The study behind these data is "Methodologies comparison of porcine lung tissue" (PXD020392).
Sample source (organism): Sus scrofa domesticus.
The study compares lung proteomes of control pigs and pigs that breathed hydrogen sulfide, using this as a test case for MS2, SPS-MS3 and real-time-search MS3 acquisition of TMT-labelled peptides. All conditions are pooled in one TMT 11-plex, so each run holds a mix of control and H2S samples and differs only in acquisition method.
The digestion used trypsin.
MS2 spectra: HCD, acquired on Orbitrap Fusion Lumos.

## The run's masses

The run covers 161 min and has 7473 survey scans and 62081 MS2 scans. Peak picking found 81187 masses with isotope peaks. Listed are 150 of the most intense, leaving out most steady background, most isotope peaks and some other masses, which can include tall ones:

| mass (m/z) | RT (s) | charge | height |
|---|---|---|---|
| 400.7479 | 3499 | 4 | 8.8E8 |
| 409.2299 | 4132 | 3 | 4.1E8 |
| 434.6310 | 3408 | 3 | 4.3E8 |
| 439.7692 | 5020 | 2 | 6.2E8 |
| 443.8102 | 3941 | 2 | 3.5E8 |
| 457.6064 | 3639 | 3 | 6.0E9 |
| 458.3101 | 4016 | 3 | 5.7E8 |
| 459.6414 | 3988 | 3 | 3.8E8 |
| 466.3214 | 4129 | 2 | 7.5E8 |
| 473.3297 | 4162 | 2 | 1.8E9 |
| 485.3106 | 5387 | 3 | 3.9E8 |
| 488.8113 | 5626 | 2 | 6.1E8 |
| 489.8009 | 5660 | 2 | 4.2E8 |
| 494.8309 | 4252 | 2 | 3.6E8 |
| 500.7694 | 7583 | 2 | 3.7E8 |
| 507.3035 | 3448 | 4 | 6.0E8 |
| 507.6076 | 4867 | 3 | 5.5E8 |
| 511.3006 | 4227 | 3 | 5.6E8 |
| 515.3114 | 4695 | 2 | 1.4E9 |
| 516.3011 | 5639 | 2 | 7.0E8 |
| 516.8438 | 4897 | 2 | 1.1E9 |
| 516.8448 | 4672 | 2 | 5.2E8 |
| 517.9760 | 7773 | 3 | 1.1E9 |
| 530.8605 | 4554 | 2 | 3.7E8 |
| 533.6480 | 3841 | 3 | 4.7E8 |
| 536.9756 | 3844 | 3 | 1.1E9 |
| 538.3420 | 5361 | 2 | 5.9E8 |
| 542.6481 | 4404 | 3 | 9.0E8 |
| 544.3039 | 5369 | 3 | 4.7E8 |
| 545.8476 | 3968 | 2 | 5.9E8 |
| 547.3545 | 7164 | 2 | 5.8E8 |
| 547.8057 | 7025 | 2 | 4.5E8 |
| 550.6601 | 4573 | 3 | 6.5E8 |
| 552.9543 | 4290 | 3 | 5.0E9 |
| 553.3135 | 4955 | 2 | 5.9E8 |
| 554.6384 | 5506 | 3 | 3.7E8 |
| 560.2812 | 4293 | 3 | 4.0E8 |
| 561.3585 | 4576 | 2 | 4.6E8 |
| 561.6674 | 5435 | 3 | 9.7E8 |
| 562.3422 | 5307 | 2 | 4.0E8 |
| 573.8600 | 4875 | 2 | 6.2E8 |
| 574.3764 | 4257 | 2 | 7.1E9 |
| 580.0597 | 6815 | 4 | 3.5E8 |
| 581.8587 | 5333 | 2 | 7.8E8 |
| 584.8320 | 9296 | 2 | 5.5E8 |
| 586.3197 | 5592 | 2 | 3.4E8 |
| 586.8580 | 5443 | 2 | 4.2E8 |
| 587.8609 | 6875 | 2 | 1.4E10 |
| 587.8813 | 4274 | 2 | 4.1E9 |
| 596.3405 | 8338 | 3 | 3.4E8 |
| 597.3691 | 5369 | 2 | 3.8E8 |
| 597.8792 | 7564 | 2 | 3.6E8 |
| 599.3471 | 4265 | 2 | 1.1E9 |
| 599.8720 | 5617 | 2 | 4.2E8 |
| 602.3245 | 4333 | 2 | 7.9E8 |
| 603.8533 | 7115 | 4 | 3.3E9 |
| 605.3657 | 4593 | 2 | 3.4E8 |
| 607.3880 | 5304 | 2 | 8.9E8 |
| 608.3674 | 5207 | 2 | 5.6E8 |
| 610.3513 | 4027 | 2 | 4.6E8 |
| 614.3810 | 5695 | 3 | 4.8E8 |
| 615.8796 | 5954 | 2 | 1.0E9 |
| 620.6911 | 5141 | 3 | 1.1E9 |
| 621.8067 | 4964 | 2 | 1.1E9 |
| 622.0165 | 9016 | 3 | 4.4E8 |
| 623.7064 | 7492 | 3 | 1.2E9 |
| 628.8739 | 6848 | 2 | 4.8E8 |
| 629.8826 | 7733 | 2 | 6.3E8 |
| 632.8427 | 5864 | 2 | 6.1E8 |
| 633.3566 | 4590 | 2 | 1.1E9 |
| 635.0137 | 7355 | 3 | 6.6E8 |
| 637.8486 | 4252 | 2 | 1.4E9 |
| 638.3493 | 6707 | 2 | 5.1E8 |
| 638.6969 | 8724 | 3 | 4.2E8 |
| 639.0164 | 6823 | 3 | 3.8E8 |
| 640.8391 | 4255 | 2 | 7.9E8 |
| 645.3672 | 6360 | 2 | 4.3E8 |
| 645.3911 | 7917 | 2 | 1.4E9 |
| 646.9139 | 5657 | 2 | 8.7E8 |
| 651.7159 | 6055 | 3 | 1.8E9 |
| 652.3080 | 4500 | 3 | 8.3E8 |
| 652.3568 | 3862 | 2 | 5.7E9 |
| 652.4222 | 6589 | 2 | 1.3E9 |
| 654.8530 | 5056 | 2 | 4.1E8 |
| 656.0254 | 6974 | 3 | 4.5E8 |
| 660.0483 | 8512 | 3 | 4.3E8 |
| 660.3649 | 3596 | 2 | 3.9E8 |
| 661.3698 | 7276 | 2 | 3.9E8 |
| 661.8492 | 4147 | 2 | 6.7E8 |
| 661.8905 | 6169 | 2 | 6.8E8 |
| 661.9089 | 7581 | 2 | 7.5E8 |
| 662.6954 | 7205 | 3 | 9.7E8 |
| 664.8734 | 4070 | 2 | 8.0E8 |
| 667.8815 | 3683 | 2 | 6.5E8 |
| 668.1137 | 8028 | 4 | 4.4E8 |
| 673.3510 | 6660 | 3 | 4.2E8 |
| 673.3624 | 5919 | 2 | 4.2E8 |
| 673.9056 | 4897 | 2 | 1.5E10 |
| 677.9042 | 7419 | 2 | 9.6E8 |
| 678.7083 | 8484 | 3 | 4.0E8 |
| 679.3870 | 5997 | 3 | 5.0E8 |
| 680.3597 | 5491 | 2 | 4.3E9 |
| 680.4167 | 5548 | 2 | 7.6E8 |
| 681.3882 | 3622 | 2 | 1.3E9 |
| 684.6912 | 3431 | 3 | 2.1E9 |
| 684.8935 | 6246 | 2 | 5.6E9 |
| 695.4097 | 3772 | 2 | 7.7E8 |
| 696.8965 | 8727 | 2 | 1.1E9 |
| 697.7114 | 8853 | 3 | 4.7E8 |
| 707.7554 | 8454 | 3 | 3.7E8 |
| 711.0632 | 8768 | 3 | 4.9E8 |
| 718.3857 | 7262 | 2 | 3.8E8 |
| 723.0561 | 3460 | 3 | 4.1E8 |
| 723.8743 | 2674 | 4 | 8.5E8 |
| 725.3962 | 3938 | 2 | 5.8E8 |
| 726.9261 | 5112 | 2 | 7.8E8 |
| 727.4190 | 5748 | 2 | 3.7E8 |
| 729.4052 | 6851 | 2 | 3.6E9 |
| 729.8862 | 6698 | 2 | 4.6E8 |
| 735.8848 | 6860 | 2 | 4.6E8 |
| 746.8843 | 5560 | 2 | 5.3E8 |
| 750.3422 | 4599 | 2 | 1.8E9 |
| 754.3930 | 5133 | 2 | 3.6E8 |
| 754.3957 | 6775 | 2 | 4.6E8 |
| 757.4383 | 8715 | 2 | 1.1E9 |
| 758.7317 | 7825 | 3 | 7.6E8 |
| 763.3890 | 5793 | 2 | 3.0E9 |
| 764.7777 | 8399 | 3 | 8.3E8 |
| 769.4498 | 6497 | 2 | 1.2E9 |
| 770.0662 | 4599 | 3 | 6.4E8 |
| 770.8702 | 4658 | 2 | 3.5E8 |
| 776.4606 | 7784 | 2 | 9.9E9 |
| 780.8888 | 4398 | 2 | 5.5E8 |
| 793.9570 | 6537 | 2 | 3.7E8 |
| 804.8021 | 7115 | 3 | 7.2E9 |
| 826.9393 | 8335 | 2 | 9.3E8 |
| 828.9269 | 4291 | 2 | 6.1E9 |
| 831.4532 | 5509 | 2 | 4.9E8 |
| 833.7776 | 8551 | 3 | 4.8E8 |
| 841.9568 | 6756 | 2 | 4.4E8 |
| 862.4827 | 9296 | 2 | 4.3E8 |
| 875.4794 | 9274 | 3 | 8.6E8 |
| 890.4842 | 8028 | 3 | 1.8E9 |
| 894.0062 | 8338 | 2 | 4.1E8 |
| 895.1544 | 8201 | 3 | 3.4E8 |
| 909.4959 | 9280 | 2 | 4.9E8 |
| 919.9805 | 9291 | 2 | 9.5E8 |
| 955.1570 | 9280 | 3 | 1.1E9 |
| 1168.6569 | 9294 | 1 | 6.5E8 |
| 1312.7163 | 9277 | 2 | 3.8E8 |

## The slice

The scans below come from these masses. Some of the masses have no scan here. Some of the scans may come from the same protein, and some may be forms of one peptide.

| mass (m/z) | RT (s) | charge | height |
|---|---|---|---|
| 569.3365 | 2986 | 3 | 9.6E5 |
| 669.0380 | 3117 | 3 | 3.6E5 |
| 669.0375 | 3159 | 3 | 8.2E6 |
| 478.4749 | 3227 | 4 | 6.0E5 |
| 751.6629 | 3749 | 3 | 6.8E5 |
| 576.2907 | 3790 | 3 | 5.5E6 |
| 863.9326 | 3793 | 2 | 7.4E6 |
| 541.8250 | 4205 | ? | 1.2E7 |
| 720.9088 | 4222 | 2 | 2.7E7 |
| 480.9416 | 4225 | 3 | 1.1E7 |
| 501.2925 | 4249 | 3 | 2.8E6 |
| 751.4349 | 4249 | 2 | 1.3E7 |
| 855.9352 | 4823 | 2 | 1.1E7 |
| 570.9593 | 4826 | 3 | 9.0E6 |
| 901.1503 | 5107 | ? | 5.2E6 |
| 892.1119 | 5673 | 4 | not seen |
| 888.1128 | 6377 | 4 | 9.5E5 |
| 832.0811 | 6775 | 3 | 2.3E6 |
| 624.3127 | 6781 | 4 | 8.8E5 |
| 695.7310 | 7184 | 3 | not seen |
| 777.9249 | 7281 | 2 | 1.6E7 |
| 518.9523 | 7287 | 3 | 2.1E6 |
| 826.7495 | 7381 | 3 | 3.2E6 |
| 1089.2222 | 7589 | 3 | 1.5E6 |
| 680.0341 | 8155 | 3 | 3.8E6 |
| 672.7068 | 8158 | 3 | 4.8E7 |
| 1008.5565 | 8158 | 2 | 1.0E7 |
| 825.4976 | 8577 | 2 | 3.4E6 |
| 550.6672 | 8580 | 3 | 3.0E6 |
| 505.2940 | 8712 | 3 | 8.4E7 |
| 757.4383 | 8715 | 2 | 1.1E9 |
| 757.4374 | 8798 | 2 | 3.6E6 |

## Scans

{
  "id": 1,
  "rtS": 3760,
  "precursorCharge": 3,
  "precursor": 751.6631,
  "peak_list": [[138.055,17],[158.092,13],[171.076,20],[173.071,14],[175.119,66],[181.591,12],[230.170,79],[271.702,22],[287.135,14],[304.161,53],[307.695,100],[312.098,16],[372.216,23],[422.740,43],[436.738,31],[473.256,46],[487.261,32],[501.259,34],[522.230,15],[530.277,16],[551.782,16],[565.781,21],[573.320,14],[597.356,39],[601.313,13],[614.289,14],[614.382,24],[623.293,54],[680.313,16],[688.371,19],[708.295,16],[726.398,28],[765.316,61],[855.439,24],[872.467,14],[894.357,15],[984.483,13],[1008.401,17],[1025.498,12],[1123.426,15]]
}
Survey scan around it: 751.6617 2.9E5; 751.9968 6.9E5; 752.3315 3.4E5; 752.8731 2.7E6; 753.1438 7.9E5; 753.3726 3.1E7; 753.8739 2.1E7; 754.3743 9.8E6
Ions assigned: y1 (175.119), y2 (304.161), y3 (522.230), y5 (708.295), y6 (765.316), y7 (894.357), y8 (1008.401), y9 (1123.426), b3 (614.382), b3(2+) (307.695), b4(2+) (372.216), b5 (872.467), b5(2+) (436.738), b6(2+) (501.259), b7(2+) (565.781), b8(2+) (623.293), b9(2+) (680.313), y1-17 (158.092), y2-17 (287.135), b3-17 (597.356), b4-17 (726.398), b5-17 (855.439), b6-17 (984.483), b8-18(2+) (614.289), tag ion (230.170)
Proposed sequence: [TMT6plex]-RLDEEEEDNEGGEW[Dioxidation]ER - 90%
Source protein: Eukaryotic translation initiation factor 3 subunit C (EIF3C, A0A0B8RZL4)

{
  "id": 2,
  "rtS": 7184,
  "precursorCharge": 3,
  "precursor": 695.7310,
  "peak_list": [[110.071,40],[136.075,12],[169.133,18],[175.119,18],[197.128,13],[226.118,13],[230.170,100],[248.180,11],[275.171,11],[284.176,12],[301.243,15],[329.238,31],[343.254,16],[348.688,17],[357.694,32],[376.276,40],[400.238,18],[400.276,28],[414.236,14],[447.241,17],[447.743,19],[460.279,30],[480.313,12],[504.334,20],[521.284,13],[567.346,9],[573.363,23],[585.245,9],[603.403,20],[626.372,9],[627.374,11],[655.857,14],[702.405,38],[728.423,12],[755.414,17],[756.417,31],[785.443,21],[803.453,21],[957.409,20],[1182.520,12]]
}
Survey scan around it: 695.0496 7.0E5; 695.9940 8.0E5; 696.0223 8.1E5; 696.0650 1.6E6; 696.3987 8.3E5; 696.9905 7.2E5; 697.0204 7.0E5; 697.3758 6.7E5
Ions assigned: y1 (376.276), y2 (504.334), y3 (603.403), b1 (343.254), b2 (480.313), b3 (567.346), b3(2+) (284.176), b4(2+) (357.694), b5(2+) (414.236), b7(2+) (521.284), b3-18(2+) (275.171), b4-18(2+) (348.688), H immonium (110.071), tag ion (230.170)
Proposed sequence: [TMT6plex]-LHSM[Oxidation]IVDLDNVVQK[TMT6plex] - 99%
Source protein: MICOS complex subunit MIC60 (A0A481C5P1)

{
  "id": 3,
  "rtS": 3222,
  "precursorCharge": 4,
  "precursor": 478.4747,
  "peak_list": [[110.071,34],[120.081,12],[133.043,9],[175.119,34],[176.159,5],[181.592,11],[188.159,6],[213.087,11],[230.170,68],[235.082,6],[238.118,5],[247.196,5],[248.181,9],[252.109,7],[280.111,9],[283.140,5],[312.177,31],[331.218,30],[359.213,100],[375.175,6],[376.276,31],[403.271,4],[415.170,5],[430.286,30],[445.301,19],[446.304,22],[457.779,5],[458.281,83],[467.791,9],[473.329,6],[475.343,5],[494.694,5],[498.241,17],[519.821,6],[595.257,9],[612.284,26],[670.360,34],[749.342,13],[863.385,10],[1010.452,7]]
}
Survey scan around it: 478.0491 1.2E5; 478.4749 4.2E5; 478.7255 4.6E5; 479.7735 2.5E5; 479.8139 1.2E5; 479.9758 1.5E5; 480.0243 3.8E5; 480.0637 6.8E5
Ions assigned: y1 (175.119), y2 (312.177), y4 (498.241), y5 (612.284), y6 (749.342), y6(2+) (375.175), y7 (863.385), y8 (1010.452), b1 (359.213), b2 (458.281), b4 (670.360), y5-17 (595.257), a1 (331.218), a2 (430.286), internal-PD (213.087), internal-NH (252.109), H immonium (110.071), F immonium (120.081), C(cam) immonium (133.043), tag ion (230.170)
Proposed sequence: [TMT6plex]-EVPDAC[Carbamidomethyl]FNHNGEHR - 99%
Source protein: Thrombospondin-1 (THBS1, A0A8D1EM25)

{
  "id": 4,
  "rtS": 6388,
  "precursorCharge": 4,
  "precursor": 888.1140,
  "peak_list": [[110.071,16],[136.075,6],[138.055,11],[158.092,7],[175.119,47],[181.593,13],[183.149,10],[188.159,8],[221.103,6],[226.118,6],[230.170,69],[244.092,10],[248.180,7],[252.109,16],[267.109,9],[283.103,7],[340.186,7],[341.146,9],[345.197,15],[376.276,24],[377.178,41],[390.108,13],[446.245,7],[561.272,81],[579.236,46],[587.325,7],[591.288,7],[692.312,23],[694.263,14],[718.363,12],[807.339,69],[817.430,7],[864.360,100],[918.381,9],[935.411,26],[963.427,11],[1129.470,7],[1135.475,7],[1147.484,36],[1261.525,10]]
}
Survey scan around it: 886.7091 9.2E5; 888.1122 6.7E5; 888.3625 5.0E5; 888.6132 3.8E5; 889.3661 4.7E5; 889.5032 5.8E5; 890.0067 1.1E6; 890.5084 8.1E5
Ions assigned: y1 (175.119), y3 (377.178), y5 (579.236), y6 (694.263), y8 (935.411), y10 (1147.484), y11 (1261.525), b1 (345.197), b2 (446.245), b3 (561.272), b4 (692.312), b5 (807.339), b6 (864.360), b7 (963.427), b9 (1135.475), y1-17 (158.092), y8-17 (918.381), y10-18 (1129.470), internal-DQ (244.092), internal-HN (252.109), internal-EH (267.109), internal-PLE (340.186), internal-PDQ (341.146), internal-C[Carbamidomethyl]DN (390.108), internal-PLEHN (591.288), H immonium (110.071), tag ion (230.170)
Proposed sequence: [TMT6plex]-DTDMDGVGDQC[Carbamidomethyl]DNC[Carbamidomethyl]PLEHNPDQLDSDSDR - 99%
Source protein: Thrombospondin-1 (THBS1, A0A8D1EM25)

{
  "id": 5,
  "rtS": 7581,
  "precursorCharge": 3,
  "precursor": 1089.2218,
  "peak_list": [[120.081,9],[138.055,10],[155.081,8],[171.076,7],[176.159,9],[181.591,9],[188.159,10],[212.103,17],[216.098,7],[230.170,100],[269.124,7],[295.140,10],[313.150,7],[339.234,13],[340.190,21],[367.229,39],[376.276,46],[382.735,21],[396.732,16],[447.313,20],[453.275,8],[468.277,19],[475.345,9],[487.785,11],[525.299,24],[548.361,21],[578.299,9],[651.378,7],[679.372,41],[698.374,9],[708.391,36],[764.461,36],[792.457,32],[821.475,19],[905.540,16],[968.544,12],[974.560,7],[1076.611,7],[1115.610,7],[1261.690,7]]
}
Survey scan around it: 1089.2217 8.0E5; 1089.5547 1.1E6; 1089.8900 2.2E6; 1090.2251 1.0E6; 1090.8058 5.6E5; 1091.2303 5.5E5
Ions assigned: y1 (376.276), y2 (447.313), y3 (548.361), y4 (708.391), y5 (821.475), y6 (968.544), y7 (1115.610), b1 (367.229), b2 (468.277), b3 (525.299), b5 (679.372), b5(2+) (340.190), b6 (792.457), b6(2+) (396.732), b7 (905.540), b7(2+) (453.275), b8-18 (974.560), b8-18(2+) (487.785), a1 (339.234), a5 (651.378), a6 (764.461), internal-GP (155.081), internal-PN (212.103), internal-NT (216.098), internal-GPN (269.124), internal-PNT-18 (295.140), internal-PNT (313.150), F immonium (120.081), tag ion (230.170)
Proposed sequence: [TMT6plex]-HTGPGILSM[Oxidation]ANAGPNTNGSQFFIC[Carbamidomethyl]TAK[TMT6plex] - 99%
Source protein: Peptidyl-prolyl cis-trans isomerase A (PPIA, P62936)

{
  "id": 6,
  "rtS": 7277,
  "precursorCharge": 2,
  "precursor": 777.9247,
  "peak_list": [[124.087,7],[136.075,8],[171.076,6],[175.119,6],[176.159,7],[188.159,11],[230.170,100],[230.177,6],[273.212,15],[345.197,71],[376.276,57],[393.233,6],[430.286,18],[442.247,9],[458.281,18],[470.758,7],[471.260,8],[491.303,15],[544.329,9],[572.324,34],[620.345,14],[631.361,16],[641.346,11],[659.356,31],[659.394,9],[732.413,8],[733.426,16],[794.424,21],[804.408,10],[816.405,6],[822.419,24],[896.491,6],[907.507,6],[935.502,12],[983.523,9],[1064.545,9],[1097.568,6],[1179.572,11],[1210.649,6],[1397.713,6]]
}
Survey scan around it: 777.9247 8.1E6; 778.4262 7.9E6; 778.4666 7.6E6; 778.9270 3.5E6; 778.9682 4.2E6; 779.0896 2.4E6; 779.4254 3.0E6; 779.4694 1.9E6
Ions assigned: y1 (376.276), y2 (491.303), y3 (620.345), y4 (733.426), y5 (896.491), y6 (983.523), y7 (1097.568), y8 (1210.649), b1 (345.197), b2 (458.281), b3 (572.324), b4 (659.356), b5 (822.419), b6 (935.502), b7 (1064.545), b8 (1179.572), b4-18 (641.346), b5-18 (804.408), a2 (430.286), a3 (544.329), a4 (631.361), a5 (794.424), a6 (907.507), Y immonium (136.075), tag ion (230.170)
Proposed sequence: [TMT6plex]-DLNSYLEDK[TMT6plex] - 99%
Source protein: Eukaryotic translation elongation factor 1 epsilon-1 (EEF1E1, A0A286ZWJ2)

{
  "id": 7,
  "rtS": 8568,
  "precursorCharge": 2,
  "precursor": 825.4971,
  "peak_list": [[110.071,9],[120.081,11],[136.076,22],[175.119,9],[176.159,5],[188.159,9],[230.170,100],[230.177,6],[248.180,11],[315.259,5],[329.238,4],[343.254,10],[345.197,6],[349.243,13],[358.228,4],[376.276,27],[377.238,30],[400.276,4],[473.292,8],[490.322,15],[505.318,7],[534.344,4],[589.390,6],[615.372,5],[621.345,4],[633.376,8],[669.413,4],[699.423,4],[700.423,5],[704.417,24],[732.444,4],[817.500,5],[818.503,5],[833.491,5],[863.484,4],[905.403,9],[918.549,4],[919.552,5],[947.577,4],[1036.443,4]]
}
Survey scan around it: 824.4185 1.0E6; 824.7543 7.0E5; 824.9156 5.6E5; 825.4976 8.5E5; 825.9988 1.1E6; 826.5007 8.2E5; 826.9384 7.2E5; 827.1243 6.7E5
Ions assigned: y1 (376.276), y2 (505.318), y3 (633.376), y4 (732.444), y5 (833.491), b1 (377.238), b2 (490.322), b3 (589.390), b4 (704.417), b5 (817.500), b6 (918.549), a1 (349.243), F immonium (120.081), tag ion (230.170), b5 isotope (818.503), b6 isotope (919.552)
Proposed sequence: [TMT6plex]-FIVDLTVQEK[TMT6plex] - 99%
Source protein: Eukaryotic translation elongation factor 1 epsilon-1 (EEF1E1, A0A286ZWJ2)

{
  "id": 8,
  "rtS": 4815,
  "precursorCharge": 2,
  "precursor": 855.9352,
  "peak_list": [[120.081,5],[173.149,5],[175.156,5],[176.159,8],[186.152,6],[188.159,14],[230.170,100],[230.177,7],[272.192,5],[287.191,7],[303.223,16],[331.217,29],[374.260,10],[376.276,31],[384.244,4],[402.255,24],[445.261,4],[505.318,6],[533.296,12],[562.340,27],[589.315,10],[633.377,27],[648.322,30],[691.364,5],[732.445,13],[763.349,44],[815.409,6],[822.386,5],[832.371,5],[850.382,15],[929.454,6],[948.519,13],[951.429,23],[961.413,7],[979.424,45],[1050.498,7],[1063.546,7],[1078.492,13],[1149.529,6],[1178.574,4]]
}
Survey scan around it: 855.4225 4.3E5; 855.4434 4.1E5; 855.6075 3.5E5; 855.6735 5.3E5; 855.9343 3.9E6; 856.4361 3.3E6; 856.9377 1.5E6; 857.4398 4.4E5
Ions assigned: y1 (376.276), y2 (505.318), y3 (562.340), y4 (633.377), y5 (732.445), y7 (948.519), y8 (1063.546), y9 (1178.574), b1 (331.217), b2 (402.255), b3 (533.296), b4 (648.322), b5 (763.349), b6 (850.382), b7 (979.424), b8 (1078.492), b9 (1149.529), b2-18 (384.244), b6-18 (832.371), b7-18 (961.413), a1 (303.223), a2 (374.260), a6 (822.386), a7 (951.429), a8 (1050.498), tag ion (230.170)
Proposed sequence: [TMT6plex]-TAMDDSEVAGEK[TMT6plex] - 99%
Source protein: MICOS complex subunit MIC60 (A0A481C5P1)

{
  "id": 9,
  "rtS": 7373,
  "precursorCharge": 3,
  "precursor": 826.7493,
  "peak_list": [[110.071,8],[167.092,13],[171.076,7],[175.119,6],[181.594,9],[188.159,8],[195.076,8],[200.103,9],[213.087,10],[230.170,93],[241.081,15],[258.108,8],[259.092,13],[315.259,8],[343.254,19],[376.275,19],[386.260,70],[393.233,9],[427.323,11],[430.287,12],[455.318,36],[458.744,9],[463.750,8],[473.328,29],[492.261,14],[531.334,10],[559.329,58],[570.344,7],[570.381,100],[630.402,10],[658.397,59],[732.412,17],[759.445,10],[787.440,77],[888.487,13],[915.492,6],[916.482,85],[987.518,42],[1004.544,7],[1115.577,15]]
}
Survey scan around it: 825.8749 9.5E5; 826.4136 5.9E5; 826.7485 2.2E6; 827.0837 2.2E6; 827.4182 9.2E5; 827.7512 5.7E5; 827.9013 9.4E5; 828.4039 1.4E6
Ions assigned: y2 (473.328), y3 (570.381), y6 (915.492), b1 (343.254), b2 (430.287), b3 (559.329), b4 (658.397), b5 (787.440), b6 (916.482), b7 (987.518), b8 (1115.577), y2-18 (455.318), a1 (315.259), a3 (531.334), a4 (630.402), a5 (759.445), a6 (888.487), internal-AQ (200.103), internal-DP (213.087), internal-EE-18 (241.081), internal-QE (258.108), internal-EE (259.092), internal-DPK[TMT6plex] (570.344), tag ion (230.170)
Proposed sequence: [TMT6plex]-LSEVEEAQETSMETDPK[TMT6plex]P - 99%
Source protein: THO complex subunit 7 (THOC7, A0A8D1M7M3)

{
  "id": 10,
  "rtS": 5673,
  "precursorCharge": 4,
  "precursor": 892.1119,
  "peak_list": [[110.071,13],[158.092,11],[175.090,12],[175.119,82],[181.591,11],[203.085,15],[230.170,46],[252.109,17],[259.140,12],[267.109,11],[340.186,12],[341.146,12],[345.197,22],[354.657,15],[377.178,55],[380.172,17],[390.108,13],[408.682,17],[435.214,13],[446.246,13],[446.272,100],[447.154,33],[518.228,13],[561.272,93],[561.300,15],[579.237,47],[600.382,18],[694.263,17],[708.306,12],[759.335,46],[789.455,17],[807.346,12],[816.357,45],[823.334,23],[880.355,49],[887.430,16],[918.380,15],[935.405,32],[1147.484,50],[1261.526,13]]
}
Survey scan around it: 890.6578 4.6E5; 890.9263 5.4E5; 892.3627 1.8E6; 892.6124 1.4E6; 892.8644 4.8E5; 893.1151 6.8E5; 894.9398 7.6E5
Compared with scan 4, this peptide measures about 15.99 Da heavier. Shared peaks include scan 4's b3, y1, y3, y5, y6, y8, y10 and y11. Shifted by that mass: that scan's b4 to 708.306, b5 to 823.334, b6 to 880.355.
Ions assigned: y1 (175.119), y3 (377.178), y5 (579.237), y6 (694.263), y7 (807.346), y8 (935.405), y10 (1147.484), y11 (1261.526), b1 (345.197), b2 (446.246), b3 (561.272), b4 (708.306), b5 (823.334), b6 (880.355), y1-17 (158.092), y8-17 (918.380), b5-64 (759.335), b6-64 (816.357), internal-HN (252.109), internal-EH (267.109), internal-PLE (340.186), internal-PDQ (341.146), internal-C[Carbamidomethyl]DN (390.108), H immonium (110.071), tag ion (230.170)
Proposed sequence: [TMT6plex]-DTDM[Oxidation]DGVGDQC[Carbamidomethyl]DNC[Carbamidomethyl]PLEHNPDQLDSDSDR - 99%
Source protein: Thrombospondin-1 (THBS1, A0A8D1EM25)

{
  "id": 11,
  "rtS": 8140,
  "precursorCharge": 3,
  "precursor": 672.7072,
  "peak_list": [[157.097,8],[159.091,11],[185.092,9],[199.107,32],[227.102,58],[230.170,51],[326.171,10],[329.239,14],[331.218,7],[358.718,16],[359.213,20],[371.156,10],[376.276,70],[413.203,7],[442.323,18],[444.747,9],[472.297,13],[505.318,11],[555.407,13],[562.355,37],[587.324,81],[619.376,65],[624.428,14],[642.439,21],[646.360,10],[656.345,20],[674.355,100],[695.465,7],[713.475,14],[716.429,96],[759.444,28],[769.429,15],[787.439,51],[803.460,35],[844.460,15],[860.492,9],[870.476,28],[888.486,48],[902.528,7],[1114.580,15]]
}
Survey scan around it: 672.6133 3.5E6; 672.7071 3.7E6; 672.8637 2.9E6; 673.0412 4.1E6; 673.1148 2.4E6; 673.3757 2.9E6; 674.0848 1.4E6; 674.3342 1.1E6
Ions assigned: y1 (376.276), y2 (562.355), y3 (619.376), y4 (716.429), y4(2+) (358.718), y5 (803.460), y6 (902.528), b1 (359.213), b2 (472.297), b3 (587.324), b4 (674.355), b5 (787.439), b6 (888.486), b8 (1114.580), b4-18 (656.345), b5-18 (769.429), b6-18 (870.476), a1 (331.218), a4 (646.360), a5 (759.444), a6 (860.492), internal-SP-28 (157.097), internal-SP (185.092), internal-TP (199.107), internal-PE (227.102), internal-PEV (326.171), internal-PEVS (413.203), W immonium (159.091), tag ion (230.170)
Proposed sequence: [TMT6plex]-ELDSITPEVSPGWK[TMT6plex] - 99%
Source protein: MICOS complex subunit MIC60 (A0A481C5P1)

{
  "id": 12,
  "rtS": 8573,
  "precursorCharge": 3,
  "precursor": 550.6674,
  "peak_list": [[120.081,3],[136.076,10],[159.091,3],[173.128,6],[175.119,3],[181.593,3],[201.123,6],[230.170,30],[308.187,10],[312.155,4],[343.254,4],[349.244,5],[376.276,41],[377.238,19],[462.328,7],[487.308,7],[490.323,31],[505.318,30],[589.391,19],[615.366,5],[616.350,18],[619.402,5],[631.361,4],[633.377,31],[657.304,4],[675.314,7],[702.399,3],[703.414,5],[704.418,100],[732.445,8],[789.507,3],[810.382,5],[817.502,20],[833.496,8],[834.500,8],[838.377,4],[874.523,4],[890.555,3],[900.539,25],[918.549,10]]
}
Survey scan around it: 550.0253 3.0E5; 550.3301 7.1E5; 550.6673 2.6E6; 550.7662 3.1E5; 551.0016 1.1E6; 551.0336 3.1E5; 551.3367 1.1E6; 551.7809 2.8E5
The same neutral mass as scan 7, at another charge and at about the same time. Shared peaks include that scan's b4, b5, b6, y1, y2, y3, y4 and y5.
Ions assigned: y1 (376.276), y2 (505.318), y3 (633.377), y4 (732.445), y5 (833.496), b1 (377.238), b2 (490.323), b3 (589.391), b4 (704.418), b5 (817.502), b6 (918.549), y2-18 (487.308), y3-18 (615.366), y3-17 (616.350), y3-18(2+) (308.187), b6-18 (900.539), a1 (349.244), a2 (462.328), a5 (789.507), a6 (890.555), internal-TV-28 (173.128), internal-TV (201.123), F immonium (120.081), tag ion (230.170), y5 isotope (834.500)
Proposed sequence: [TMT6plex]-FIVDLTVQEK[TMT6plex] - 99%
Source protein: Eukaryotic translation elongation factor 1 epsilon-1 (EEF1E1, A0A286ZWJ2)

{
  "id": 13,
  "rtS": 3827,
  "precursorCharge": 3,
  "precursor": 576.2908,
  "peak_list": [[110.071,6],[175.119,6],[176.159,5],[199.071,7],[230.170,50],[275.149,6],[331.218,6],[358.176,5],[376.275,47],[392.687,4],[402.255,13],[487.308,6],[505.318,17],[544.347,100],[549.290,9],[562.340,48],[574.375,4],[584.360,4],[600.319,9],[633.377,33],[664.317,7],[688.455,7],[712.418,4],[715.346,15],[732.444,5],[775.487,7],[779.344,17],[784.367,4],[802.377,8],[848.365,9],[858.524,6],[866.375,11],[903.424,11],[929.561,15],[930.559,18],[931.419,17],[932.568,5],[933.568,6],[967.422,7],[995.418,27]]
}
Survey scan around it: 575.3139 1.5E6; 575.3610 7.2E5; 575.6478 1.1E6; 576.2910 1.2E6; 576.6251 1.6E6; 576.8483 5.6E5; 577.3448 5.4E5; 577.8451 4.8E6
Relative to scan 8, this peptide measures about 15.99 Da heavier. Shared peaks include scan 8's b1, b2, y1, y2, y3, y4 and y5. Moved by the same mass: scan 8's b3 to 549.290, b4 to 664.317, b5 to 779.344, b6 to 866.375, b7 to 995.418.
Ions assigned: y1 (376.275), y2 (505.318), y3 (562.340), y4 (633.377), y5 (732.444), b1 (331.218), b2 (402.255), b3 (549.290), b4 (664.317), b5 (779.344), b6 (866.375), b7 (995.418), y2-18 (487.308), b4-64 (600.319), b5-64 (715.346), b6-64 (802.377), b6-18 (848.365), b7-64 (931.419), a7 (967.422), tag ion (230.170)
Proposed sequence: [TMT6plex]-TAM[Oxidation]DDSEVAGEK[TMT6plex] - 99%
Source protein: MICOS complex subunit MIC60 (A0A481C5P1)

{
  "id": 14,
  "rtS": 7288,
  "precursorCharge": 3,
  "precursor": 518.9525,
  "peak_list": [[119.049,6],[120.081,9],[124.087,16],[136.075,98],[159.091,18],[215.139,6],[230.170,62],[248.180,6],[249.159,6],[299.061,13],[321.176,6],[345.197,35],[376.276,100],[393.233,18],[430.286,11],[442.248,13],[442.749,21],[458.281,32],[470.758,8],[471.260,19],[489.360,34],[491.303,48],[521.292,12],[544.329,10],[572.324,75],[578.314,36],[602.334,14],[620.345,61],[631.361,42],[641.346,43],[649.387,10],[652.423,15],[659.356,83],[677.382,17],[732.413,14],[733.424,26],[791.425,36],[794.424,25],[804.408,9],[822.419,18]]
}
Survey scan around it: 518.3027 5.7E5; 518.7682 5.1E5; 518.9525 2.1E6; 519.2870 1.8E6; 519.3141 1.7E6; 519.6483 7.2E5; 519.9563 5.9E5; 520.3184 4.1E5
The same neutral mass as scan 6, in a different charge state and at about the same time. The peaks in common include scan 6's b2, b3, b4, b5, y1, y2, y3 and y4.
Ions assigned: y1 (376.276), y2 (491.303), y3 (620.345), y4 (733.424), b1 (345.197), b2 (458.281), b3 (572.324), b4 (659.356), b5 (822.419), y3-18 (602.334), b4-18 (641.346), b5-18 (804.408), a2 (430.286), a3 (544.329), a4 (631.361), a5 (794.424), Y immonium (136.075), tag ion (230.170)
Proposed sequence: [TMT6plex]-DLNSYLEDK[TMT6plex] - 99%
Source protein: Eukaryotic translation elongation factor 1 epsilon-1 (EEF1E1, A0A286ZWJ2)
Looks chimeric with: [TMT6plex]-YQGVNLYIK[TMT6plex]/3 at m/z 519.31, with y2 (489.360), b2 (521.292), b3 (578.314), y3 (652.423), b4 (677.382), b5 (791.425)

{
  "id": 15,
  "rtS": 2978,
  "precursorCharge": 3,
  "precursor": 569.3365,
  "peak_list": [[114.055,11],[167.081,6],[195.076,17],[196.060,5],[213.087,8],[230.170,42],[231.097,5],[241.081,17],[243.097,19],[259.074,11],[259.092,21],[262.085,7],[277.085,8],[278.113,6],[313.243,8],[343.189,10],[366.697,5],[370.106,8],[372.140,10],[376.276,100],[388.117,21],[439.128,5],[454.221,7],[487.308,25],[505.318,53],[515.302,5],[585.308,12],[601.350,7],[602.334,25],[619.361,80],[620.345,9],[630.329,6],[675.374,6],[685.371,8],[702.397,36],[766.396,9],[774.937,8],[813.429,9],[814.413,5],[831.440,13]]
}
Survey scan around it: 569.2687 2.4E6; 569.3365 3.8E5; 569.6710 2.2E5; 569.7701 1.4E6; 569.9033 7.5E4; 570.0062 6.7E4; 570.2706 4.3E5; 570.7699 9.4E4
Ions assigned: y1 (376.276), y3 (620.345), y3-18 (602.334), tag ion (230.170)
Proposed sequence: [TMT6plex]-K[TMT6plex]APTTEEDK[TMT6plex] - 55%; [TMT6plex]-K[TMT6plex]APTTEDEK[TMT6plex] - 10%
These differ by one swap of neighbours.
Source protein: Eukaryotic translation initiation factor 3 subunit C (EIF3C, A0A0B8RZL4), if the peptide is right

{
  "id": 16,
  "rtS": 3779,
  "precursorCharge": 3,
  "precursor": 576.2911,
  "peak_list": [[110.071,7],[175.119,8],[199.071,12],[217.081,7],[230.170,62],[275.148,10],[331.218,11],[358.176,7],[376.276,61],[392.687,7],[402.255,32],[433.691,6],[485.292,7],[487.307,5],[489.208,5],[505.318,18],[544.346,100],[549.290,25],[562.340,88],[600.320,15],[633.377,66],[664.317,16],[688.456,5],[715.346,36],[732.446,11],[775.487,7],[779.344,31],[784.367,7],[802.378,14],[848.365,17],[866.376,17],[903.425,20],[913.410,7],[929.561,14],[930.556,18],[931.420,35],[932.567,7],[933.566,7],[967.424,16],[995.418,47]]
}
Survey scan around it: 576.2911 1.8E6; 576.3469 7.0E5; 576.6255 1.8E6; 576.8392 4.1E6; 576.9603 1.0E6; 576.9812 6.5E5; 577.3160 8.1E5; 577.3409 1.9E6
The same precursor as scan 13. The peaks in common include that scan's b5, b6, b7, y1, y2, y3, y4 and y5.
Ions assigned: y1 (376.276), y2 (505.318), y3 (562.340), y4 (633.377), y5 (732.446), b1 (331.218), b2 (402.255), b3 (549.290), b4 (664.317), b5 (779.344), b6 (866.376), b7 (995.418), y2-18 (487.307), b3-64 (485.292), b4-64 (600.320), b5-64 (715.346), b6-64 (802.378), b6-18 (848.365), b7-64 (931.420), a7 (967.424), internal-SE-18 (199.071), internal-SE (217.081), tag ion (230.170)
Proposed sequence: [TMT6plex]-TAM[Oxidation]DDSEVAGEK[TMT6plex] - 99%
Source protein: MICOS complex subunit MIC60 (A0A481C5P1)

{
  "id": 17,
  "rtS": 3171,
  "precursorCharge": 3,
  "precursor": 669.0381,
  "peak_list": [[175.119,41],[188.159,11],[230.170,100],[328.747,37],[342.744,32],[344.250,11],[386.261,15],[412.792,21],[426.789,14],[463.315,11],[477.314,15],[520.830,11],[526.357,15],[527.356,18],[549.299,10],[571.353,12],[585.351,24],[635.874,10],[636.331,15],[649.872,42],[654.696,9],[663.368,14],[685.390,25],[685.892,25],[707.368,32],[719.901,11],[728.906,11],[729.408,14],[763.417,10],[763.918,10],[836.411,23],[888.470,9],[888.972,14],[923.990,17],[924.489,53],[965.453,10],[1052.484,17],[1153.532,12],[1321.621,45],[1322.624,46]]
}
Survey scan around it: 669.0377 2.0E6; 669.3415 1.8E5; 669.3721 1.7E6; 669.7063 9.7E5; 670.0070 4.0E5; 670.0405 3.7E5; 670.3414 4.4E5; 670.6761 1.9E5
Ions assigned: y1 (175.119), y5 (549.299), y6 (636.331), y7 (707.368), y8 (836.411), y9 (965.453), y10 (1052.484), y11 (1153.532), y13 (1321.621), b2(2+) (342.744), b4(2+) (426.789), b5(2+) (477.314), b6(2+) (520.830), b7(2+) (585.351), b8(2+) (649.872), b9(2+) (685.390), b10(2+) (728.906), b10-18(2+) (719.901), b11-18(2+) (763.417), p-17(3+) (663.368), internal-K[TMT6plex]PA (526.357), tag ion (230.170), b9(2+) isotope (685.892), b10(2+) isotope (729.408), b11-18(2+) isotope (763.918), y13 isotope (1322.624)
Proposed sequence: [TMT6plex]-PK[TMT6plex]PATSEEASSTSVR - 99%
Source protein: MICOS complex subunit MIC60 (A0A481C5P1)

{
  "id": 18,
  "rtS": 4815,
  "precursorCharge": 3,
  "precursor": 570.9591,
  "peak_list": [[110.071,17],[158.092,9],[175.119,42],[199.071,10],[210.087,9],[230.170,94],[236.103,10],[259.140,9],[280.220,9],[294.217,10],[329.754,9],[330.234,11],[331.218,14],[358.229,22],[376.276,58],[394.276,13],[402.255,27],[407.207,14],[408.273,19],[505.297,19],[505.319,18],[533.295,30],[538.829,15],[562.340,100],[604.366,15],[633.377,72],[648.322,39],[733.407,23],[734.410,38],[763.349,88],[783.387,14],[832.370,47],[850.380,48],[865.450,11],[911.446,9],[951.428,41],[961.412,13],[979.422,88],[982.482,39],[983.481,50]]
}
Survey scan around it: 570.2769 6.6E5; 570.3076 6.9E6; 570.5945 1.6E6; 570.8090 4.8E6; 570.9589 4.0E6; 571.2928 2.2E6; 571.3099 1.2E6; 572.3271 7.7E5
Same neutral mass as scan 8, in a different charge state and at about the same time. Shared peaks include that scan's b4, b5, b6, b7, y1, y2, y3 and y4.
Ions assigned: y1 (376.276), y2 (505.319), y3 (562.340), y4 (633.377), b1 (331.218), b2 (402.255), b3 (533.295), b4 (648.322), b5 (763.349), b6 (850.380), b7 (979.422), b6-18 (832.370), b7-18 (961.412), a3 (505.297), a7 (951.428), tag ion (230.170)
Proposed sequence: [TMT6plex]-TAMDDSEVAGEK[TMT6plex] - 99%
Source protein: MICOS complex subunit MIC60 (A0A481C5P1)

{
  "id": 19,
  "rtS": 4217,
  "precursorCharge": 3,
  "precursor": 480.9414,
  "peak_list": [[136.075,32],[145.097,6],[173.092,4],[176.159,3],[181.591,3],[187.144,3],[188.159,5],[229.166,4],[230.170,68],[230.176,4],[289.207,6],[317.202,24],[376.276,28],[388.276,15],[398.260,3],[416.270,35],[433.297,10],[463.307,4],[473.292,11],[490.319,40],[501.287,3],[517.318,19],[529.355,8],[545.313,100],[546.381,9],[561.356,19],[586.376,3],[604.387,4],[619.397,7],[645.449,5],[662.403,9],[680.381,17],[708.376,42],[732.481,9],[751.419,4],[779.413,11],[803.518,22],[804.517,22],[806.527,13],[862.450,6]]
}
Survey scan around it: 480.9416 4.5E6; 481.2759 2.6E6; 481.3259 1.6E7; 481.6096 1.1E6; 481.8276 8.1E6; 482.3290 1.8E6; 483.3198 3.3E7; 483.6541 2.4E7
Ions assigned: y1 (376.276), y2 (490.319), y3 (561.356), y4 (662.403), b1 (317.202), b2 (416.270), b3 (545.313), b4 (708.376), b5 (779.413), y2-17 (473.292), b2-18 (398.260), b6-18 (862.450), a1 (289.207), a2 (388.276), a3 (517.318), a4 (680.381), a5 (751.419), internal-AT-28 (145.097), internal-AT (173.092), Y immonium (136.075), tag ion (230.170)
Proposed sequence: [TMT6plex]-SVEYATANK[TMT6plex] - 99%
Source protein: Thrombospondin-1 (THBS1, A0A8D1EM25)

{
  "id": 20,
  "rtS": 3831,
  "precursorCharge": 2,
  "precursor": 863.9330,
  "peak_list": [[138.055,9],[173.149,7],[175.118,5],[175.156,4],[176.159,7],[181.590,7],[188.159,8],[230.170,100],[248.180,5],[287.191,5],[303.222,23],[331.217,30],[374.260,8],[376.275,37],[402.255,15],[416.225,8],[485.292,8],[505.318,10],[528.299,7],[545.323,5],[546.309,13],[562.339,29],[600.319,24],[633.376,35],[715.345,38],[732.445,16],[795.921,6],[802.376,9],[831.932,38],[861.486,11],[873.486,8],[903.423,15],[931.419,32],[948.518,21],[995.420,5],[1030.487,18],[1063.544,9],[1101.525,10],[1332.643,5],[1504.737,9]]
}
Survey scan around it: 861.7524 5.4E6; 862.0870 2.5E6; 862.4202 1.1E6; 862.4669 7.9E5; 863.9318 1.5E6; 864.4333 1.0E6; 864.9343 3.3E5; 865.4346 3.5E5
The same neutral mass as scan 16, in a different charge state. Shared peaks include scan 16's b1, b2, b7, y1, y2, y3, y4 and y5.
Ions assigned: y1 (376.275), y2 (505.318), y3 (562.339), y4 (633.376), y5 (732.445), y6 (861.486), y7 (948.518), y8 (1063.544), b1 (331.217), b2 (402.255), b7 (995.420), y11-64 (1332.643), b3-64 (485.292), b4-64 (600.319), b5-64 (715.345), b6-64 (802.376), b7-64 (931.419), b8-64 (1030.487), b9-64 (1101.525), a1 (303.222), a2 (374.260), p-64(2+) (831.932), tag ion (230.170)
Proposed sequence: [TMT6plex]-TAM[Oxidation]DDSEVAGEK[TMT6plex] - 99%
Source protein: MICOS complex subunit MIC60 (A0A481C5P1)

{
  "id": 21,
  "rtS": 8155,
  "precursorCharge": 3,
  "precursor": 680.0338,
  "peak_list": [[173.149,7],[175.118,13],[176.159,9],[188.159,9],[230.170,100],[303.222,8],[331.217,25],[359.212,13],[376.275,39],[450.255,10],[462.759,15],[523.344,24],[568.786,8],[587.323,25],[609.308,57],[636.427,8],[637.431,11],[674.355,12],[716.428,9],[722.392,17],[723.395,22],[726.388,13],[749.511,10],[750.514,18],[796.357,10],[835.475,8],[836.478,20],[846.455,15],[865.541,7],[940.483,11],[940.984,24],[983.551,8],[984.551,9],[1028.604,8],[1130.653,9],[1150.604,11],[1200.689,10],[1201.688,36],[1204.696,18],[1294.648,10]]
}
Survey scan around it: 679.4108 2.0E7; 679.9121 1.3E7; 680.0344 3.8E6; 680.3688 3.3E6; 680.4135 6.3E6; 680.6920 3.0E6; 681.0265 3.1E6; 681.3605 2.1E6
Ions assigned: y1 (376.275), y4 (716.428), y8 (1150.604), y11(2+) (726.388), b1 (359.212), b3 (587.323), b4 (674.355), a1 (331.217), tag ion (230.170)
Proposed sequence: [TMT6plex]-ELDSITPEVSPGWK[TMT6plex] plus a sodium ion in place of a proton (+21.982 Da), site not determined - 40%
Source protein: MICOS complex subunit MIC60 (A0A481C5P1), if the peptide is right

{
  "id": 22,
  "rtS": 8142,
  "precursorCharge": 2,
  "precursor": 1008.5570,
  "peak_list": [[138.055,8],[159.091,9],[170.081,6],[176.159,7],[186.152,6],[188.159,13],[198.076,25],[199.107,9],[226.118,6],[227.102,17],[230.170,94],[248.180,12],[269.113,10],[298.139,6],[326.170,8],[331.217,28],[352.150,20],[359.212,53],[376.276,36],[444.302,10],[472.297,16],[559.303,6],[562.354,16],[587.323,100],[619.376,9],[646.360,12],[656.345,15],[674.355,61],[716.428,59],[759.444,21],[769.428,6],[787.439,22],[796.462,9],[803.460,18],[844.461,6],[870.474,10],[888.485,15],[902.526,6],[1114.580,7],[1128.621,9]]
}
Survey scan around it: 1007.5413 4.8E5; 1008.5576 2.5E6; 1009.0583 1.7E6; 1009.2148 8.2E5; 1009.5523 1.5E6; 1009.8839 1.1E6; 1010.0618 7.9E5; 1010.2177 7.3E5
The same neutral mass as scan 11, at another charge and at about the same time. Shared peaks include scan 11's b6, b8, y1, y2, y3, y4, y5 and y6.
Ions assigned: y1 (376.276), y2 (562.354), y3 (619.376), y4 (716.428), y5 (803.460), y6 (902.526), y8 (1128.621), b1 (359.212), b2 (472.297), b3 (587.323), b4 (674.355), b5 (787.439), b6 (888.485), b8 (1114.580), b4-18 (656.345), b5-18 (769.428), b6-18 (870.474), a1 (331.217), a2 (444.302), a4 (646.360), a5 (759.444), internal-TP (199.107), internal-PE (227.102), internal-PEV (326.170), W immonium (159.091), tag ion (230.170)
Proposed sequence: [TMT6plex]-ELDSITPEVSPGWK[TMT6plex] - 99%
Source protein: MICOS complex subunit MIC60 (A0A481C5P1)

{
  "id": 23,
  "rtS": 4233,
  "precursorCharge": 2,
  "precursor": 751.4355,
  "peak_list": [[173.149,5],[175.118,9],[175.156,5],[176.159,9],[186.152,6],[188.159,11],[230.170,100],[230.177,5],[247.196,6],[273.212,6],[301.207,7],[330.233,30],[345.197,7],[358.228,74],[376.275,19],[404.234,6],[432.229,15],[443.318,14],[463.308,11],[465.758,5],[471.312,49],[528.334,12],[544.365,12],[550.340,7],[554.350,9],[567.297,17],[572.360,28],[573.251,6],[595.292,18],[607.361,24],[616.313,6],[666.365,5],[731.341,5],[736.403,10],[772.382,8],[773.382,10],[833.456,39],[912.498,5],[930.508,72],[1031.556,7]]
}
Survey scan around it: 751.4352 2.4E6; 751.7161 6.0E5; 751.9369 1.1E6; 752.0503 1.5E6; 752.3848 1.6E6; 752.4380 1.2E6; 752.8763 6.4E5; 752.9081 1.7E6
Ions assigned: y1 (376.275), y2 (463.308), y3 (550.340), y4 (607.361), y5 (736.403), y6 (833.456), y7 (930.508), y7(2+) (465.758), y8 (1031.556), b1 (358.228), b2 (471.312), b3 (572.360), y7-18 (912.498), b3-18 (554.350), a1 (330.233), a2 (443.318), a3 (544.365), tag ion (230.170)
Proposed sequence: [TMT6plex]-QLTPPEGSSK[TMT6plex] - 99%
Source protein: Eukaryotic translation initiation factor 3 subunit C (EIF3C, A0A0B8RZL4)

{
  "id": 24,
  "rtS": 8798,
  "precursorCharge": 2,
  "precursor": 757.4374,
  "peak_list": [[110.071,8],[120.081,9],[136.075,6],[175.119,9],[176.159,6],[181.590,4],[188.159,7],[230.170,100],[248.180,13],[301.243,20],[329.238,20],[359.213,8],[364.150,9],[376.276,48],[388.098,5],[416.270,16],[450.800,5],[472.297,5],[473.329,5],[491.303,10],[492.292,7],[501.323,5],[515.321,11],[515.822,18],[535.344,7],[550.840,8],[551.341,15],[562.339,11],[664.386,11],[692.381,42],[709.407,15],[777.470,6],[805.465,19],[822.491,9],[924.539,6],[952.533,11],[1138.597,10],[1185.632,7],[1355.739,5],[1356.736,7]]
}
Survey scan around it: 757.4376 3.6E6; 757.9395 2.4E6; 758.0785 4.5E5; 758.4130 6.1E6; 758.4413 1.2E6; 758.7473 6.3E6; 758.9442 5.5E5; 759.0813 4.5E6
Ions assigned: y1 (376.276), y2 (491.303), y3 (562.339), y4 (709.407), y5 (822.491), y8 (1185.632), b1 (329.238), b2 (416.270), b4 (692.381), b5 (805.465), b6 (952.533), b8 (1138.597), a1 (301.243), a3 (535.344), a4 (664.386), a5 (777.470), a6 (924.539), internal-SFE (364.150), F immonium (120.081), tag ion (230.170)
Proposed sequence: [TMT6plex]-VSFELFADK[TMT6plex] - 99%
Source protein: Peptidyl-prolyl cis-trans isomerase A (PPIA, P62936)

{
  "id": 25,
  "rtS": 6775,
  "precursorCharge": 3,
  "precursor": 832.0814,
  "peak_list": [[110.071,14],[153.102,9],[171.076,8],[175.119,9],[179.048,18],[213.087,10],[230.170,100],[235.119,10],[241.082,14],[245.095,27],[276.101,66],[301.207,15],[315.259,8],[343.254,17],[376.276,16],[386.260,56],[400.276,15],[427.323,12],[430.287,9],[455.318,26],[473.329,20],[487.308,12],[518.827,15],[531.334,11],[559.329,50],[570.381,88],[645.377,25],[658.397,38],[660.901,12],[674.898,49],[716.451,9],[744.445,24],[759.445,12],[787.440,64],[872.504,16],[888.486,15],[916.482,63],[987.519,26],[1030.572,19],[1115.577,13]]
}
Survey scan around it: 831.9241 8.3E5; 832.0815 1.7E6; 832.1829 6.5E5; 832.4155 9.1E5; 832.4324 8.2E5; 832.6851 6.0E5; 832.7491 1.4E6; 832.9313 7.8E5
Compared with scan 9, this peptide measures about 16.00 Da heavier. Shared peaks include scan 9's b3, b4, b5, b6, b7, b8, y2 and y3.
Ions assigned: y2 (473.329), y3 (570.381), b1 (343.254), b2 (430.287), b3 (559.329), b4 (658.397), b5 (787.440), b6 (916.482), b7 (987.519), b8 (1115.577), y2-18 (455.318), a1 (315.259), a3 (531.334), a5 (759.445), a6 (888.486), tag ion (230.170)
Proposed sequence: [TMT6plex]-LSEVEEAQETSM[Oxidation]ETDPK[TMT6plex]P - 99%
Source protein: THO complex subunit 7 (THOC7, A0A8D1M7M3)

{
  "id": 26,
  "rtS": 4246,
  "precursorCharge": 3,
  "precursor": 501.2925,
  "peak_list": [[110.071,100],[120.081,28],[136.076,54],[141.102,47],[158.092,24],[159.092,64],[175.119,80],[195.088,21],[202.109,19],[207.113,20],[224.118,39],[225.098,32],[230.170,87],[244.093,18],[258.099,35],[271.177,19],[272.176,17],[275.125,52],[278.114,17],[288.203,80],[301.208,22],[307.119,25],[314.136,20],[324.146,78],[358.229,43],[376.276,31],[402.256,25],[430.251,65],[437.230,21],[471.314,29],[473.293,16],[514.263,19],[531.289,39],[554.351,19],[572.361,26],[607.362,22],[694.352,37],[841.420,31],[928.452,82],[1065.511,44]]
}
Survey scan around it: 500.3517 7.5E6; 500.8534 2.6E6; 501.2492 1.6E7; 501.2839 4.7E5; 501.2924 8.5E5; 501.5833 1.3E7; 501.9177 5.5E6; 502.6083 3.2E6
Same neutral mass as scan 23, at another charge and at about the same time. Recurring here: scan 23's b1, b2, b3, y1 and y4.
Ions assigned: y1 (376.276), y4 (607.362), b1 (358.229), b2 (471.314), b3 (572.361), b3-18 (554.351), tag ion (230.170)
Proposed sequence: [TMT6plex]-QLTPPEGSSK[TMT6plex] - 90%
Source protein: Eukaryotic translation initiation factor 3 subunit C (EIF3C, A0A0B8RZL4)

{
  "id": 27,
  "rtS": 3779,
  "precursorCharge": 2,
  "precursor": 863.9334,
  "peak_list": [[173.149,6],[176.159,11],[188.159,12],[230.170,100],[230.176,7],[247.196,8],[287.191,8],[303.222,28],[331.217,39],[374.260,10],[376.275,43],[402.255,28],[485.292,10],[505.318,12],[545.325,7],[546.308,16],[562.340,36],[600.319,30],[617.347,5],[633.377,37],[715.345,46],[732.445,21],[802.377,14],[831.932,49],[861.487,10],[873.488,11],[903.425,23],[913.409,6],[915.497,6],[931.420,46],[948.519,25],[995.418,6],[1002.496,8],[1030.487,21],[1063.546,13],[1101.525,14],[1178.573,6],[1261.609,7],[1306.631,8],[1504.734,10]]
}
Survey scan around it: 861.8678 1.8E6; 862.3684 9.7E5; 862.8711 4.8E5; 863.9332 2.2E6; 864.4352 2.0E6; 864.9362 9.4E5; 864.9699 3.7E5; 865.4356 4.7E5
The same neutral mass as scan 16, in a different charge state and at about the same time. Recurring here: that scan's b1, b2, b7, y1, y2, y3, y4 and y5.
Ions assigned: y1 (376.275), y2 (505.318), y3 (562.340), y4 (633.377), y5 (732.445), y6 (861.487), y7 (948.519), y8 (1063.546), y9 (1178.573), b1 (331.217), b2 (402.255), b7 (995.418), y10-64 (1261.609), b3-64 (485.292), b4-64 (600.319), b5-64 (715.345), b6-64 (802.377), b7-64 (931.420), b8-64 (1030.487), b9-64 (1101.525), a1 (303.222), a2 (374.260), p-64(2+) (831.932), tag ion (230.170)
Proposed sequence: [TMT6plex]-TAM[Oxidation]DDSEVAGEK[TMT6plex] - 99%
Source protein: MICOS complex subunit MIC60 (A0A481C5P1)

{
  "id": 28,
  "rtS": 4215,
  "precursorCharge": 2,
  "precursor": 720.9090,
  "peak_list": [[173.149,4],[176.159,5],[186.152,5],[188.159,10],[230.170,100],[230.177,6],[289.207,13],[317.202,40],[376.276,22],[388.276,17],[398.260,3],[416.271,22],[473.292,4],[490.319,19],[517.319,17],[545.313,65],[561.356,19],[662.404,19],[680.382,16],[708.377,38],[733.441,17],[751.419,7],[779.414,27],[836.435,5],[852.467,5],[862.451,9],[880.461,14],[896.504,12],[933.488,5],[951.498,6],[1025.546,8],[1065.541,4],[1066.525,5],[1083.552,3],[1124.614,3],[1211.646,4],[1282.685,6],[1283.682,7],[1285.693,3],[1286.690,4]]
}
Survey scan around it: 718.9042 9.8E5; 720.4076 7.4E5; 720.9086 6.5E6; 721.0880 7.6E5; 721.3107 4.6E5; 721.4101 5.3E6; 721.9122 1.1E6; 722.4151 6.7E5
The same neutral mass as scan 19, in a different charge state and at about the same time. The peaks in common include scan 19's b2, b3, b4, b5, y1, y2, y3 and y4.
Ions assigned: y1 (376.276), y2 (490.319), y3 (561.356), y4 (662.404), y5 (733.441), y6 (896.504), y7 (1025.546), y8 (1124.614), b1 (317.202), b2 (416.271), b3 (545.313), b4 (708.377), b5 (779.414), b6 (880.461), b7 (951.498), b8 (1065.541), y2-17 (473.292), b2-18 (398.260), b6-18 (862.451), b7-18 (933.488), a1 (289.207), a2 (388.276), a3 (517.319), a4 (680.382), a5 (751.419), a6 (852.467), tag ion (230.170)
Proposed sequence: [TMT6plex]-SVEYATANK[TMT6plex] - 99%
Source protein: Thrombospondin-1 (THBS1, A0A8D1EM25)

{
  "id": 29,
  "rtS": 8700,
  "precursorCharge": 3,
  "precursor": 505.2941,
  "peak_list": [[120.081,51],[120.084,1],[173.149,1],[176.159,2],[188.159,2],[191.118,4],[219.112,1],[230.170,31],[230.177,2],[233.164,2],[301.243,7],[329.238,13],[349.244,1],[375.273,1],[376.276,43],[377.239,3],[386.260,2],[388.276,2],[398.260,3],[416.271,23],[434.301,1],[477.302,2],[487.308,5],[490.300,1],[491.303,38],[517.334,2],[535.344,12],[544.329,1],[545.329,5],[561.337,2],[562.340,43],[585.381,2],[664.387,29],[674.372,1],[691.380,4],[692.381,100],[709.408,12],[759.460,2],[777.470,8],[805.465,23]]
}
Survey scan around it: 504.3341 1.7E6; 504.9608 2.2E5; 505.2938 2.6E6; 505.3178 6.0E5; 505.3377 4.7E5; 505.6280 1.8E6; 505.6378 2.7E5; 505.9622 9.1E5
The same neutral mass as scan 24, at another charge, but 2 min earlier. Shared peaks include scan 24's b1, b2, b4, b5, y1, y2, y3 and y4.
Ions assigned: y1 (376.276), y2 (491.303), y3 (562.340), y4 (709.408), b1 (329.238), b2 (416.271), b4 (692.381), b5 (805.465), y3-18 (544.329), b2-18 (398.260), b3-18 (545.329), b4-18 (674.372), a1 (301.243), a2 (388.276), a3 (535.344), a4 (664.387), a5 (777.470), internal-FA-28 (191.118), internal-FA (219.112), F immonium (120.081), tag ion (230.170)
Proposed sequence: [TMT6plex]-VSFELFADK[TMT6plex] - 99%
Source protein: Peptidyl-prolyl cis-trans isomerase A (PPIA, P62936)

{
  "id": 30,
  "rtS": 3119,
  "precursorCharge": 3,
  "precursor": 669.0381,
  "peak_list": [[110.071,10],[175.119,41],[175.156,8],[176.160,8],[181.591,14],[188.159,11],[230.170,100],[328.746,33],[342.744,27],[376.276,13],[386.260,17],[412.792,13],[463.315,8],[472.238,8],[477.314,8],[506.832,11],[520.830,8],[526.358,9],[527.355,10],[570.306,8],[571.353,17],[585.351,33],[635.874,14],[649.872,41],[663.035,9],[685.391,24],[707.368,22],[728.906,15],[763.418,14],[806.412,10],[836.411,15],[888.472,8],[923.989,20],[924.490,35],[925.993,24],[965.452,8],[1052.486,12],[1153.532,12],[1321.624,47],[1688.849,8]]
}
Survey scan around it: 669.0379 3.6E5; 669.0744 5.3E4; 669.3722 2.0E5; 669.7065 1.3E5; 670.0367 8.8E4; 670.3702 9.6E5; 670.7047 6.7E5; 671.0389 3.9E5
Same precursor as scan 17. Recurring here: that scan's b10(2+), y1, y7, y8, y9, y10, y11 and y13.
Ions assigned: y1 (175.119), y7 (707.368), y8 (836.411), y9 (965.452), y10 (1052.486), y11 (1153.532), y13 (1321.624), b2(2+) (342.744), b5(2+) (477.314), b6(2+) (520.830), b7(2+) (585.351), b8(2+) (649.872), b9(2+) (685.391), b10(2+) (728.906), b11-18(2+) (763.418), p-18(3+) (663.035), internal-K[TMT6plex]PA (526.358), tag ion (230.170)
Proposed sequence: [TMT6plex]-PK[TMT6plex]PATSEEASSTSVR - 99%
Source protein: MICOS complex subunit MIC60 (A0A481C5P1)

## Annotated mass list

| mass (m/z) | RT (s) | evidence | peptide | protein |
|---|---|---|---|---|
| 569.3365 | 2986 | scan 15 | [TMT6plex]-K[TMT6plex]APTTEEDK[TMT6plex] (uncertain) | EIF3C, if the peptide is right |
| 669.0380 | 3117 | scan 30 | [TMT6plex]-PK[TMT6plex]PATSEEASSTSVR | MICOS complex subunit MIC60 (A0A481C5P1) |
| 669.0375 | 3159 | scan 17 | [TMT6plex]-PK[TMT6plex]PATSEEASSTSVR | MICOS complex subunit MIC60 (A0A481C5P1) |
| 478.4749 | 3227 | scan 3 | [TMT6plex]-EVPDAC[Carbamidomethyl]FNHNGEHR | THBS1 |
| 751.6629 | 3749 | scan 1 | [TMT6plex]-RLDEEEEDNEGGEW[Dioxidation]ER | EIF3C |
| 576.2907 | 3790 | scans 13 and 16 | [TMT6plex]-TAM[Oxidation]DDSEVAGEK[TMT6plex] | MICOS complex subunit MIC60 (A0A481C5P1) |
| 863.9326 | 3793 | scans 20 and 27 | [TMT6plex]-TAM[Oxidation]DDSEVAGEK[TMT6plex] | MICOS complex subunit MIC60 (A0A481C5P1) |
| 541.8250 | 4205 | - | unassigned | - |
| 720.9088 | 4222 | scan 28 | [TMT6plex]-SVEYATANK[TMT6plex] | THBS1 |
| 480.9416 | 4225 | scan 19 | [TMT6plex]-SVEYATANK[TMT6plex] | THBS1 |
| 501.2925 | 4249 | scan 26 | [TMT6plex]-QLTPPEGSSK[TMT6plex] | EIF3C |
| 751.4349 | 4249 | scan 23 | [TMT6plex]-QLTPPEGSSK[TMT6plex] | EIF3C |
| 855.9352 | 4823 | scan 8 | [TMT6plex]-TAMDDSEVAGEK[TMT6plex] | MICOS complex subunit MIC60 (A0A481C5P1) |
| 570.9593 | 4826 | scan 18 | [TMT6plex]-TAMDDSEVAGEK[TMT6plex] | MICOS complex subunit MIC60 (A0A481C5P1) |
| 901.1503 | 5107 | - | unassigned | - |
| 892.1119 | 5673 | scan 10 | [TMT6plex]-DTDM[Oxidation]DGVGDQC[Carbamidomethyl]DNC[Carbamidomethyl]PLEHNPDQLDSDSDR | THBS1 |
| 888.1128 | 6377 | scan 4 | [TMT6plex]-DTDMDGVGDQC[Carbamidomethyl]DNC[Carbamidomethyl]PLEHNPDQLDSDSDR | THBS1 |
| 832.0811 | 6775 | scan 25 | [TMT6plex]-LSEVEEAQETSM[Oxidation]ETDPK[TMT6plex]P | THOC7 |
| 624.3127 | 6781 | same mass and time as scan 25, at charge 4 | [TMT6plex]-LSEVEEAQETSM[Oxidation]ETDPK[TMT6plex]P | THOC7 |
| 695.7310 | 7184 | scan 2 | [TMT6plex]-LHSM[Oxidation]IVDLDNVVQK[TMT6plex] | MICOS complex subunit MIC60 (A0A481C5P1) |
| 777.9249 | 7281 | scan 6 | [TMT6plex]-DLNSYLEDK[TMT6plex] | EEF1E1 |
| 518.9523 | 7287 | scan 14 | [TMT6plex]-DLNSYLEDK[TMT6plex] | EEF1E1 |
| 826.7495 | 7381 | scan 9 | [TMT6plex]-LSEVEEAQETSMETDPK[TMT6plex]P | THOC7 |
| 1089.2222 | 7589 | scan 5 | [TMT6plex]-HTGPGILSM[Oxidation]ANAGPNTNGSQFFIC[Carbamidomethyl]TAK[TMT6plex] | PPIA |
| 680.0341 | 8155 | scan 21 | [TMT6plex]-ELDSITPEVSPGWK[TMT6plex] and a sodium ion in place of a proton (+21.982 Da), position not fixed by the fragments (only a guess) | MICOS complex subunit MIC60 (A0A481C5P1), if the peptide is right |
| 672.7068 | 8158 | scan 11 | [TMT6plex]-ELDSITPEVSPGWK[TMT6plex] | MICOS complex subunit MIC60 (A0A481C5P1) |
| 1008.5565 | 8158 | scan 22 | [TMT6plex]-ELDSITPEVSPGWK[TMT6plex] | MICOS complex subunit MIC60 (A0A481C5P1) |
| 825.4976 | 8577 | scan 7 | [TMT6plex]-FIVDLTVQEK[TMT6plex] | EEF1E1 |
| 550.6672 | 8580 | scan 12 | [TMT6plex]-FIVDLTVQEK[TMT6plex] | EEF1E1 |
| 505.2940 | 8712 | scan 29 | [TMT6plex]-VSFELFADK[TMT6plex] | PPIA |
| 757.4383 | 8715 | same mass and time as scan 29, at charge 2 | [TMT6plex]-VSFELFADK[TMT6plex] | PPIA |
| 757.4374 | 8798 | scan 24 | [TMT6plex]-VSFELFADK[TMT6plex] | PPIA |

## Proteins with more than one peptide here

- Scans 1, 23 and 26: 2 peptides of Eukaryotic translation initiation factor 3 subunit C (EIF3C, A0A0B8RZL4). These scans cover residues 288-303 and 522-531 of its 913 residues. Scan 15 may belong here too.
- Scans 2, 8, 11, 13, 16, 17, 18, 20, 22, 27 and 30: 4 peptides of MICOS complex subunit MIC60 (A0A481C5P1). These scans cover residues 181-195, 258-269, 331-344 and 372-385 of its 758 residues. Scan 21 may belong here too.
- Scans 3, 4, 10, 19 and 28: 3 peptides of Thrombospondin-1 (THBS1, A0A8D1EM25). These scans cover residues 714-727, 753-761 and 943-971 of its 1290 residues.
- Scans 5, 24 and 29: 2 peptides of Peptidyl-prolyl cis-trans isomerase A (PPIA, P62936). These scans cover residues 20-28 and 92-118 of its 164 residues.
- Scans 6, 7, 12 and 14: 2 peptides of Eukaryotic translation elongation factor 1 epsilon-1 (EEF1E1, A0A286ZWJ2). These scans cover residues 97-105 and 127-136 of its 174 residues.